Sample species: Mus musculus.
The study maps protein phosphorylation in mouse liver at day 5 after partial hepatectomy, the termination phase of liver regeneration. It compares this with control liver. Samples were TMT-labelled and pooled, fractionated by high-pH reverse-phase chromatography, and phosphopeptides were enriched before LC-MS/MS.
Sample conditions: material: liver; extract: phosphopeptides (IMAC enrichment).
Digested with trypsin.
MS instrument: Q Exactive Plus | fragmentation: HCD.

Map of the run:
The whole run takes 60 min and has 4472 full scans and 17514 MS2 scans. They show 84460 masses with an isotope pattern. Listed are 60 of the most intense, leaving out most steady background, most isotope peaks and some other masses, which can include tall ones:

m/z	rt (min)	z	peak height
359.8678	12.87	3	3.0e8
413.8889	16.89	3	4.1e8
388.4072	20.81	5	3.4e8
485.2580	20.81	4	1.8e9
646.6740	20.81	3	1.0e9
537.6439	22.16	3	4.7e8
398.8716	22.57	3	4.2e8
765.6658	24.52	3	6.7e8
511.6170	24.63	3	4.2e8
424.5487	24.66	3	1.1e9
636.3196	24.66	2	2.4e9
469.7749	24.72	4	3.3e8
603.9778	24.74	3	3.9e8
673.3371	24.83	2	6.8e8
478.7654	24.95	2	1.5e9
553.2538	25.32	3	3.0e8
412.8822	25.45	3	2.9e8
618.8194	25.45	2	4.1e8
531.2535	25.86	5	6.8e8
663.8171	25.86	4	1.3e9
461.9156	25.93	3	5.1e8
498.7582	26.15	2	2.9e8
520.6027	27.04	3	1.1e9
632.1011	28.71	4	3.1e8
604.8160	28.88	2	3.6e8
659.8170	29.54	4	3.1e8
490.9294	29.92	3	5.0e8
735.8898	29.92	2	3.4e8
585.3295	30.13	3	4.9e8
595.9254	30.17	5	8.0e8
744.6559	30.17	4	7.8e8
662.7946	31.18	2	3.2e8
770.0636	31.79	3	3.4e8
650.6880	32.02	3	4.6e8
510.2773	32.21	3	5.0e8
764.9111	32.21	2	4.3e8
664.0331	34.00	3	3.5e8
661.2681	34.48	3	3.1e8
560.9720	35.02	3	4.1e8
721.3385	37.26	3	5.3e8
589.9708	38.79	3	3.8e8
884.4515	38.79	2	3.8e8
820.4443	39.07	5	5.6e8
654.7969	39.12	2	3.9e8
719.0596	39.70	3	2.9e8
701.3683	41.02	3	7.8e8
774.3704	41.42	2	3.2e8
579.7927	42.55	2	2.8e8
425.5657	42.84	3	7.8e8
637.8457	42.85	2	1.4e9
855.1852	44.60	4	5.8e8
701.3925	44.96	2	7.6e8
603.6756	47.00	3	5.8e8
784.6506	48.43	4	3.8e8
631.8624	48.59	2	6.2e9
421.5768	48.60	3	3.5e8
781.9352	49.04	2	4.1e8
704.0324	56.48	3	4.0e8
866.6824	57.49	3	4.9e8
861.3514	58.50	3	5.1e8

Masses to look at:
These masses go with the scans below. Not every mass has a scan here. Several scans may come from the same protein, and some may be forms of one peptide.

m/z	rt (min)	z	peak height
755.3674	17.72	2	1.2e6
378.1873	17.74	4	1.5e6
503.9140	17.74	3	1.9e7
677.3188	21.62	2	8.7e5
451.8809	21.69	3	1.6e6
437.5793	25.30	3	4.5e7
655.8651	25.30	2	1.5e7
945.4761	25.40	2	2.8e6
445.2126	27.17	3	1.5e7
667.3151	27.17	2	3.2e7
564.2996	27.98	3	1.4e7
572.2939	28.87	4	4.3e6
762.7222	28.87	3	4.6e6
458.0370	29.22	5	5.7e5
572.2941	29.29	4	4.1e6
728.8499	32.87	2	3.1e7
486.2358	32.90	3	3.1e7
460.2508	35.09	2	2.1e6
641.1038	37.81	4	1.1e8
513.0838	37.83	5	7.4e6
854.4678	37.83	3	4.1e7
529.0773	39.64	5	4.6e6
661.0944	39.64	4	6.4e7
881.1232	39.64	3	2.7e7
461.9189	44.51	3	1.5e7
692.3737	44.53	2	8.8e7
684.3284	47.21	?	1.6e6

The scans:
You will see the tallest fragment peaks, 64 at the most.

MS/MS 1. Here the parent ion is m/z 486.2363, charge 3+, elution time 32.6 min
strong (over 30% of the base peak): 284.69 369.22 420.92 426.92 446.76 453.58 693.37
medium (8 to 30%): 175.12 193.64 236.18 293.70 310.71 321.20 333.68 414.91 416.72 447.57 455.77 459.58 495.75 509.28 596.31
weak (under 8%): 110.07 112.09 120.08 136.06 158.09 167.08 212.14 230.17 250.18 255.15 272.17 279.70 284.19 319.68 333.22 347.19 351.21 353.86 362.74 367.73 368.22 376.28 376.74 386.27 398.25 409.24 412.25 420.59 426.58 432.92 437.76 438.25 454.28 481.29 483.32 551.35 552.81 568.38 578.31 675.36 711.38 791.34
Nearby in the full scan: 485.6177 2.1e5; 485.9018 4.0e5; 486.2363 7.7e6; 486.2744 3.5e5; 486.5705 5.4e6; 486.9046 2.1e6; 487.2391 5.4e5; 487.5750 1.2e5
Fragment assignments: 175.12 y1 +R, 272.17 y2 +P, 369.22 y3 +P, 791.34 y7, 386.27 b1 +(+229.16)-R, 193.64 b1++, 250.18 b2++ +L, 333.68 b3++ +S(+79.97), 158.09 y1-NH3, 255.15 y2-NH3, 351.21 y3-H2O, 509.28 y5-H3PO4, 596.31 y6-H3PO4, 693.37 y7-H3PO4, 347.19 y7-H3PO4++, 568.38 b3-H3PO4, 284.69 b3-H3PO4++, 333.22 b4-H3PO4++, 376.74 b5-H3PO4++, 416.72 b5-H2O++, 412.25 b6-H3PO4++, 495.75 b7-H3PO4++, 453.58 parent-H3PO4+++, 112.09 Imm-R-NH3, 230.17 cleaved tag
Proposed peptides:
* (+229.16)-RLS(+79.97)PSAS(+79.97)PPR: 95%

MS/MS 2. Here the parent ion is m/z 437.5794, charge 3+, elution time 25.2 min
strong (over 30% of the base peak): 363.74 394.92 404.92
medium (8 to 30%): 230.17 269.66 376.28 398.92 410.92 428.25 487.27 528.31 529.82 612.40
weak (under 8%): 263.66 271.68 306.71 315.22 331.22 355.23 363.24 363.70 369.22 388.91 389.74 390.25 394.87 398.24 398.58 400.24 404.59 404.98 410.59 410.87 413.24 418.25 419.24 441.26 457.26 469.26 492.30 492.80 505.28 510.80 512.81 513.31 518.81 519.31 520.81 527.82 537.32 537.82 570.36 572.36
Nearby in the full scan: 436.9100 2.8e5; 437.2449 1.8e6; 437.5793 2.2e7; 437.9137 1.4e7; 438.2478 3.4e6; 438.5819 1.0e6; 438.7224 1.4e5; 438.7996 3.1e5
Fragment assignments: 376.28 y1 +K(+229.16), 315.22 y3++ +PR, 363.74 y4++ +P, 331.22 b1 +(+229.16)-T, 418.25 b2 +S, 612.40 y3-NH3, 306.71 y3-NH3++, 355.23 y4-NH3++, 400.24 b2-H2O, 487.27 b3-H3PO4, 419.24 b6-H3PO4++, 404.92 parent-H3PO4+++, 230.17 cleaved tag
Proposed peptides:
* (+229.16)-TSS(+79.97)PPRK(+229.16): 90%
* (+229.16)-TS(+79.97)SPPRK(+229.16): 5%
The site of the modification is ambiguous.

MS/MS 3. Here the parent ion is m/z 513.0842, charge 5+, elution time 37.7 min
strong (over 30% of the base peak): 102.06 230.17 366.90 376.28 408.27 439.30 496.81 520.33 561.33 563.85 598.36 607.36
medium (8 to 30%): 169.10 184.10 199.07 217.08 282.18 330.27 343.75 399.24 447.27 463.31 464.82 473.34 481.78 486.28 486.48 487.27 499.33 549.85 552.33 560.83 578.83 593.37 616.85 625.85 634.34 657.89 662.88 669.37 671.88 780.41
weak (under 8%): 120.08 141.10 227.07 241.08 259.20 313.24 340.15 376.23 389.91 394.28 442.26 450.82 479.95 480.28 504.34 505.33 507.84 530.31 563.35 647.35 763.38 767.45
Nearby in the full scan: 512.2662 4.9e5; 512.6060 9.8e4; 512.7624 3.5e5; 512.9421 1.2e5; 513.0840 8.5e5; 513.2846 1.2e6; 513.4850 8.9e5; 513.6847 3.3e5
Fragment assignments: 376.28 y1 +K(+229.16), 463.31 y2 +S, 520.33 y3 +G, 439.30 y4++ +K(+229.16), 496.81 y5++ +D, 561.33 y6++ +E, 625.85 y7++ +E, 669.37 y8++ +S, 343.75 b2++ +(+229.16)-K(+229.16)V, 408.27 b3++ +E, 464.82 b4++ +L, 552.33 y6-H2O++, 616.85 y7-H2O++, 499.33 b5-H3PO4++, 563.85 b6-H3PO4++, 607.36 b7-H3PO4++, 647.35 b7-H2O++, 671.88 b8-H3PO4++, 199.07 ES-H2O internal, 217.08 ES internal, 102.06 Imm-E, 230.17 cleaved tag
Proposed peptides:
* (+229.16)-K(+229.16)VELS(+79.97)ESEEDK(+229.16)GSK(+229.16): 99%

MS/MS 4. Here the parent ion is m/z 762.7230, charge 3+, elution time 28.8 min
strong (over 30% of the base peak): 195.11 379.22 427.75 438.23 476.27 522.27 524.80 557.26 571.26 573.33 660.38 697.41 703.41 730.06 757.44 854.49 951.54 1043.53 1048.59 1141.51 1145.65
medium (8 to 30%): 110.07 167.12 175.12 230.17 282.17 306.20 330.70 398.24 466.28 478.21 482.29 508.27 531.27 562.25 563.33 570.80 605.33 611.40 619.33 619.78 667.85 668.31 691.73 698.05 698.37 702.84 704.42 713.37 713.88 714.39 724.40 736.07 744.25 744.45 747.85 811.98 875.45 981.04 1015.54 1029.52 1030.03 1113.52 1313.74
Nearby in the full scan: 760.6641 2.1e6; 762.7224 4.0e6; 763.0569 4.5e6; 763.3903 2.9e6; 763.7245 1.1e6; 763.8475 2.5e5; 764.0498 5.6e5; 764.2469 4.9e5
Fragment assignments: 175.12 y1 +R, 466.28 y4 +PPP, 563.33 y5 +P, 282.17 y5++, 660.38 y6 +P, 330.70 y6++, 757.44 y7 +P, 379.22 y7++, 854.49 y8 +P, 427.75 y8++, 951.54 y9 +P, 476.27 y9++, 1048.59 y10 +P, 524.80 y10++, 1145.65 y11 +P, 573.33 y11++, 1313.74 y13 +PA, 1141.51 b7, 571.26 b7++, 619.78 b8++ +P, 668.31 b9++ +P, 611.40 b3-H3PO4, 306.20 b3-H3PO4++, 875.45 b5-H3PO4, 438.23 b5-H3PO4++, 478.21 b5-H2O++, 1043.53 b7-H3PO4, 522.27 b7-H3PO4++, 562.25 b7-H2O++, 570.80 b8-H3PO4++, 619.33 b9-H3PO4++, 667.85 b10-H3PO4++, 1113.52 a7, 730.06 parent-H3PO4+++, 167.12 PP-CO internal, 195.11 PP internal, 230.17 cleaved tag
Proposed peptides:
* (+229.16)-RRS(+79.97)PS(+79.97)PAPPPPPPPPPPR: 99%

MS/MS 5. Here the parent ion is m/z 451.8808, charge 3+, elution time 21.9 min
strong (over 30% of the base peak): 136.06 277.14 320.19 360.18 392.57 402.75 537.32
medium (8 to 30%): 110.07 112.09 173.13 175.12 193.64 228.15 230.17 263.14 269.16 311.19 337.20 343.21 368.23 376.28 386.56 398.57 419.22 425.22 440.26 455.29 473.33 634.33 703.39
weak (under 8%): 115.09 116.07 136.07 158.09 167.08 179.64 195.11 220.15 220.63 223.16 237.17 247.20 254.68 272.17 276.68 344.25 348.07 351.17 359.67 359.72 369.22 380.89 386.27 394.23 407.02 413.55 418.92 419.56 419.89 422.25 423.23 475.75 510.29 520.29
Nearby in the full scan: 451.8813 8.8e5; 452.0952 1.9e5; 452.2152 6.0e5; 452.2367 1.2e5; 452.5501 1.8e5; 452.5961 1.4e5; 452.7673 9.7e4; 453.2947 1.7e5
Fragment assignments: 175.12 y1 +R, 343.21 y3 +PA, 440.26 y4 +P, 220.63 y4++, 537.32 y5 +P, 269.16 y5++, 386.27 b1 +(+229.16)-R, 193.64 b1++, 277.14 b2++ +S(+79.97), 158.09 y1-NH3, 422.25 y4-H2O, 423.23 y4-NH3, 520.29 y5-NH3, 703.39 y7-H3PO4, 455.29 b2-H3PO4, 228.15 b2-H3PO4++, 276.68 b3-H3PO4++, 360.18 b4-H3PO4++, 419.22 parent-H3PO4+++, 195.11 PP internal, 112.09 Imm-R-NH3, 230.17 cleaved tag
Proposed peptides:
* (+229.16)-RS(+79.97)PS(+79.97)PPPAR: 99%

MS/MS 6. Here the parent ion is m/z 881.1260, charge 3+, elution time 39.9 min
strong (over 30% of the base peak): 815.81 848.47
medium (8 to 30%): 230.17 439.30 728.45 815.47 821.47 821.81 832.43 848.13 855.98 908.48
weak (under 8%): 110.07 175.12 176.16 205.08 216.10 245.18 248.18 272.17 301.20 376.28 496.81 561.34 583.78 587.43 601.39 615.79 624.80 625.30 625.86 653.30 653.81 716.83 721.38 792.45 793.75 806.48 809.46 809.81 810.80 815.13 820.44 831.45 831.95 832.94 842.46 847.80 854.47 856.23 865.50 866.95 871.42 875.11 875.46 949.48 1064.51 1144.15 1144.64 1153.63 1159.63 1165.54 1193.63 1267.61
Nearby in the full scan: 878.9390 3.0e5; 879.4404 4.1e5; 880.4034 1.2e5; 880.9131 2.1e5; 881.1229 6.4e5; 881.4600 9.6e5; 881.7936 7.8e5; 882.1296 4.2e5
Relative to scan 3, the neutral mass is about 79.97 Da heavier. Shared peaks include that scan's y1, y4++, y5++, y6++ and y7++.
Fragment assignments: 376.28 y1 +K(+229.16), 439.30 y4++ +K(+229.16)GS, 496.81 y5++ +D, 561.34 y6++ +E, 625.86 y7++ +E, 587.43 b1 +(+229.16)-K(+229.16), 848.47 parent-H3PO4+++, 875.11 parent-H2O+++, 875.46 parent-NH3+++, 230.17 cleaved tag
Proposed peptides:
* (+229.16)-K(+229.16)VELS(+79.97)ES(+79.97)EEDK(+229.16)GSK(+229.16): 90%

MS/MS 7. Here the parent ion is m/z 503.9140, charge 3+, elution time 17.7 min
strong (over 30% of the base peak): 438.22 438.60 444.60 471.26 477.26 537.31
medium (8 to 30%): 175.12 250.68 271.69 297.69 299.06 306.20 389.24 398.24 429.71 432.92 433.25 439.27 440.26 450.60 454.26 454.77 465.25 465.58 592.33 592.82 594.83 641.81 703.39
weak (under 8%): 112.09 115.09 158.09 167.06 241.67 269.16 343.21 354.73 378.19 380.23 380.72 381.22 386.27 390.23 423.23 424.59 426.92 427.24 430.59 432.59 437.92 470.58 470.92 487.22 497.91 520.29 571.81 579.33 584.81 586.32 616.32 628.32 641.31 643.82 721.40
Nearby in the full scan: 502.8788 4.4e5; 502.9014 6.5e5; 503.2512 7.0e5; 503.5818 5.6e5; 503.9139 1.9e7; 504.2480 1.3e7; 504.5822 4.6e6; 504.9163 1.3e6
Relative to scan 5, the neutral mass is about 156.10 Da heavier. Shared peaks include scan 5's b1, y1, y3, y4, y5 and y5++. Moved by the same mass, divided by the ion's charge: scan 5's b1++ to 271.69 (b2++ here).
Fragment assignments: 175.12 y1 +R, 343.21 y3 +PA, 440.26 y4 +P, 537.31 y5 +P, 269.16 y5++, 386.27 b1 +(+229.16)-R, 271.69 b2++ +R, 487.22 b5++ +S(+79.97)PS(+79.97), 158.09 y1-NH3, 423.23 y4-NH3, 520.29 y5-NH3, 703.39 y7-H3PO4, 306.20 b3-H3PO4++, 354.73 b4-H3PO4++, 438.22 b5-H3PO4++, 471.26 parent-H3PO4+++, 497.91 parent-H2O+++, 112.09 Imm-R-NH3
Proposed peptides:
* (+229.16)-RRS(+79.97)PS(+79.97)PPPAR: 99%

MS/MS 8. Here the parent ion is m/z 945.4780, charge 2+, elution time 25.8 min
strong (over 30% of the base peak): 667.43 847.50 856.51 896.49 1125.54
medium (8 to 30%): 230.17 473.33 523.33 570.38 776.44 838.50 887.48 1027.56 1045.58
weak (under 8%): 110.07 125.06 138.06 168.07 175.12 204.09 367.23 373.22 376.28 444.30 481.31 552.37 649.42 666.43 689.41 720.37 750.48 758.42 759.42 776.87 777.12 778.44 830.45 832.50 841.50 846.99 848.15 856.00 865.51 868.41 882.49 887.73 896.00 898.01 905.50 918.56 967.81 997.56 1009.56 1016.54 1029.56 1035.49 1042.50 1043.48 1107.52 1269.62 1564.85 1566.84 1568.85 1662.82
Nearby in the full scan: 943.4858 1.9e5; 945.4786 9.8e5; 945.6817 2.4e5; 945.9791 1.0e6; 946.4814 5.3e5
Fragment assignments: 376.28 y1 +K(+229.16), 473.33 y2 +P, 570.38 y3 +P, 667.43 y4 +P, 1016.54 y7 +PAT(+79.97), 367.23 b1 +(+229.16)-H, 523.33 b2 +R, 1042.50 b7, 552.37 y3-H2O, 649.42 y4-H2O, 750.48 y5-H3PO4, 918.56 y7-H3PO4, 689.41 b4-H2O, 776.44 b5-H3PO4, 1125.54 b8-H3PO4, 896.49 parent-H3PO4++, 110.07 Imm-H, 230.17 cleaved tag
Proposed peptides:
* (+229.16)-HRPSS(+79.97)PAT(+79.97)PPPK(+229.16): 80%
* (+229.16)-HRPS(+79.97)SPAT(+79.97)PPPK(+229.16): 15%
The site of the modification is ambiguous.

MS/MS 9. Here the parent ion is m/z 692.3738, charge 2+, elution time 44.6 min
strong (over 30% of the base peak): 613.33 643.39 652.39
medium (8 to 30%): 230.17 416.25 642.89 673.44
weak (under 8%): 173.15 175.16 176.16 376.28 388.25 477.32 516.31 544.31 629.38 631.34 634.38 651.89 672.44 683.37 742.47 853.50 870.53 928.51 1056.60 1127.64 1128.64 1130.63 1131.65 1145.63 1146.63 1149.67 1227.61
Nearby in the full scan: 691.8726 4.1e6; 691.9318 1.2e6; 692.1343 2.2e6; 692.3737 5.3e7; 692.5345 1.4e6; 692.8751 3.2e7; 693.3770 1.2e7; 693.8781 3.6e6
Fragment assignments: 376.28 y1 +K(+229.16), 477.32 y2 +T, 673.44 y4 +PV, 416.25 b1 +(+229.16)-W, 544.31 b2 +Q, 742.47 y5-H3PO4, 870.53 y6-H3PO4, 613.33 b3-H3PO4, 388.25 a1, 516.31 a2, 643.39 parent-H3PO4++, 683.37 parent-H2O++, 230.17 cleaved tag
Proposed peptides:
* (+229.16)-WQS(+79.97)PVTK(+229.16): 99%

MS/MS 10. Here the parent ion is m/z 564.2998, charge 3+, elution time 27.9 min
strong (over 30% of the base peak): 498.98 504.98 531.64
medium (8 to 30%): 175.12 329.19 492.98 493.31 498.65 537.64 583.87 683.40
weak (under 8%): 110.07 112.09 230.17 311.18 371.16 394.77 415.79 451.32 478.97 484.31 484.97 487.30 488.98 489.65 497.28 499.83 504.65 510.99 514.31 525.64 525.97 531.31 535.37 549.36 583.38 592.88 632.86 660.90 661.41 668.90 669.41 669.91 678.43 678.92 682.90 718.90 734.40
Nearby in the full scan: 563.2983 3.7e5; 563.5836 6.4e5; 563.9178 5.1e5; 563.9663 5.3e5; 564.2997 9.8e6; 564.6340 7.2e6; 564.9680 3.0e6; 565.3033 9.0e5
Fragment assignments: 175.12 y1 +R, 329.19 y3 +PG, 415.79 b3++ +(+229.16)-K(+229.16)SR, 311.18 y3-H2O, 497.28 y5-H3PO4, 499.83 b5-H3PO4++, 549.36 b6-H3PO4++, 632.86 b7-H3PO4++, 531.64 parent-H3PO4+++, 112.09 Imm-R-NH3, 230.17 cleaved tag
Proposed peptides:
* (+229.16)-K(+229.16)SRVS(+79.97)VS(+79.97)PGR: 70%
* (+229.16)-K(+229.16)S(+79.97)RVSVS(+79.97)PGR: 5%
* another sequence or form: 25%
The site of the modification is ambiguous.

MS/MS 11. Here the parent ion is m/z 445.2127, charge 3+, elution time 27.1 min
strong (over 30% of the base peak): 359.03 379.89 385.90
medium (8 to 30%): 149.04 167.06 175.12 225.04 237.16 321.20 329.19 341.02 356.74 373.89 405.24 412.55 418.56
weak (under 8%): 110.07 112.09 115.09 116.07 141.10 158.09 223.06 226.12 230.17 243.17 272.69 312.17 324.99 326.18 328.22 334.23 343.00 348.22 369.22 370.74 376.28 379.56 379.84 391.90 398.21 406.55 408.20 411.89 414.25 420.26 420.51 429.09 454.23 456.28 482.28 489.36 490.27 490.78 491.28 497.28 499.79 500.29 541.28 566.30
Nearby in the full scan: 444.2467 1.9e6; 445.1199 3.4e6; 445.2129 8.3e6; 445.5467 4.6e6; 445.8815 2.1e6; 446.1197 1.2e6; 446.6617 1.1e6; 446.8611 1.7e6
Fragment assignments: 175.12 y1 +R, 329.19 y3 +PG, 237.16 b2++ +(+229.16)-SR, 158.09 y1-NH3, 312.17 y3-NH3, 398.21 y4-H3PO4, 497.28 y5-H3PO4, 456.28 b2-NH3, 321.20 b4-H3PO4++, 370.74 b5-H3PO4++, 454.23 b6-H3PO4++, 412.55 parent-H3PO4+++, 112.09 Imm-R-NH3, 230.17 cleaved tag
Proposed peptides:
* (+229.16)-SRVS(+79.97)VS(+79.97)PGR: 98%

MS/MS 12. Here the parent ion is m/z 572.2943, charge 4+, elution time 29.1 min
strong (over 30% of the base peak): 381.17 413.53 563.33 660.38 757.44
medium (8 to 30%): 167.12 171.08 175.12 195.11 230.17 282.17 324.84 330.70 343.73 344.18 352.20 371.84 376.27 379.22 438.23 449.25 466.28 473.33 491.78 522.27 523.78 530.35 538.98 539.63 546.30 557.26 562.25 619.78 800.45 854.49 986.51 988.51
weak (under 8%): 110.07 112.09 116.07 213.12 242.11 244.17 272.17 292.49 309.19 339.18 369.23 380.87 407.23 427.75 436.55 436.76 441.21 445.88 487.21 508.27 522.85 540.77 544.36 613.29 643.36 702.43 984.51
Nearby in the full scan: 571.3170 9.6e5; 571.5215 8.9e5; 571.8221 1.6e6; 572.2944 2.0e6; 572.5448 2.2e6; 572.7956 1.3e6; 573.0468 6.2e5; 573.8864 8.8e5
The same neutral mass as scan 4, in a different charge state and at about the same time. The peaks in common include scan 4's y5, y5++, y6, y6++, y7, y7++, y8 and y8++.
Fragment assignments: 175.12 y1 +R, 272.17 y2 +P, 369.23 y3 +P, 466.28 y4 +P, 563.33 y5 +P, 282.17 y5++, 660.38 y6 +P, 330.70 y6++, 757.44 y7 +P, 379.22 y7++, 854.49 y8 +P, 427.75 y8++, 487.21 b5++, 381.17 b7+++ +PA, 619.78 b8++ +P, 413.53 b8+++, 445.88 b9+++ +P, 352.20 y3-NH3, 449.25 y4-NH3, 546.30 y5-NH3, 643.36 y6-NH3, 438.23 b5-H3PO4++, 522.27 b7-H3PO4++, 562.25 b7-H2O++, 167.12 PP-CO internal, 195.11 PP internal, 112.09 Imm-R-NH3, 230.17 cleaved tag
Proposed peptides:
* (+229.16)-RRS(+79.97)PS(+79.97)PAPPPPPPPPPPR: 99%

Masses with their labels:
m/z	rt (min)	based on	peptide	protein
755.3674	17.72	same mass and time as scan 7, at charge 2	(+229.16)-RRS(+79.97)PS(+79.97)PPPAR	Srrm1
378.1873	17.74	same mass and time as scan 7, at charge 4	(+229.16)-RRS(+79.97)PS(+79.97)PPPAR	Srrm1
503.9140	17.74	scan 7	(+229.16)-RRS(+79.97)PS(+79.97)PPPAR	Srrm1
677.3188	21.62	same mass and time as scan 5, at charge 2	(+229.16)-RS(+79.97)PS(+79.97)PPPAR	Srrm1
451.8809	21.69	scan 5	(+229.16)-RS(+79.97)PS(+79.97)PPPAR	Srrm1
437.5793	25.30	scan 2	(+229.16)-TSS(+79.97)PPRK(+229.16) (site uncertain)	Srrm1 (or a close relative)
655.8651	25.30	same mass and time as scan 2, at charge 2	(+229.16)-TSS(+79.97)PPRK(+229.16) (site uncertain)	Srrm1 (or a close relative)
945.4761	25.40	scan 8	(+229.16)-HRPSS(+79.97)PAT(+79.97)PPPK(+229.16) (site uncertain)	Srrm1
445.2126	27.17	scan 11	(+229.16)-SRVS(+79.97)VS(+79.97)PGR	Srrm1
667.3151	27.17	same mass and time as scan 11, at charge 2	(+229.16)-SRVS(+79.97)VS(+79.97)PGR	Srrm1
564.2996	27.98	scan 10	(+229.16)-K(+229.16)SRVS(+79.97)VS(+79.97)PGR (uncertain)	Srrm1, if the peptide is right
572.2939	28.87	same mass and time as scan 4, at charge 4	(+229.16)-RRS(+79.97)PS(+79.97)PAPPPPPPPPPPR	Srrm1
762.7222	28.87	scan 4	(+229.16)-RRS(+79.97)PS(+79.97)PAPPPPPPPPPPR	Srrm1
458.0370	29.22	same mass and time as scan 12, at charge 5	(+229.16)-RRS(+79.97)PS(+79.97)PAPPPPPPPPPPR	Srrm1
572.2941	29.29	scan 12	(+229.16)-RRS(+79.97)PS(+79.97)PAPPPPPPPPPPR	Srrm1
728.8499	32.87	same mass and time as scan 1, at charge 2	(+229.16)-RLS(+79.97)PSAS(+79.97)PPR	Srrm1
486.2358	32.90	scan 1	(+229.16)-RLS(+79.97)PSAS(+79.97)PPR	Srrm1
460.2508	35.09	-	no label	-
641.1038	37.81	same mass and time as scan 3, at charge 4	(+229.16)-K(+229.16)VELS(+79.97)ESEEDK(+229.16)GSK(+229.16)	Srrm1
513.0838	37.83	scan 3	(+229.16)-K(+229.16)VELS(+79.97)ESEEDK(+229.16)GSK(+229.16)	Srrm1
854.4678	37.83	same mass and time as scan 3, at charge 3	(+229.16)-K(+229.16)VELS(+79.97)ESEEDK(+229.16)GSK(+229.16)	Srrm1
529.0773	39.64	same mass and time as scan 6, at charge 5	(+229.16)-K(+229.16)VELS(+79.97)ES(+79.97)EEDK(+229.16)GSK(+229.16)	Srrm1
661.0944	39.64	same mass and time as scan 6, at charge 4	(+229.16)-K(+229.16)VELS(+79.97)ES(+79.97)EEDK(+229.16)GSK(+229.16)	Srrm1
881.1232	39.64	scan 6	(+229.16)-K(+229.16)VELS(+79.97)ES(+79.97)EEDK(+229.16)GSK(+229.16)	Srrm1
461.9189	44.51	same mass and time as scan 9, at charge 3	(+229.16)-WQS(+79.97)PVTK(+229.16)	Srrm1
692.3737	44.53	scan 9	(+229.16)-WQS(+79.97)PVTK(+229.16)	Srrm1
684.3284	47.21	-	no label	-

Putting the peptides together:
- Scans 1, 2, 3, 4, 5, 6, 7, 8, 9, 11 and 12: 9 peptides of Serine/arginine repetitive matrix protein 1 (Srrm1, Q52KI8). These scans cover residues 376-382, 385-394, 397-408, 424-432, 457-470, 548-554, 559-568 and 570-587 of its 946 residues. 1 of the peptides could also come from a close relative. Scan 10 may belong here too.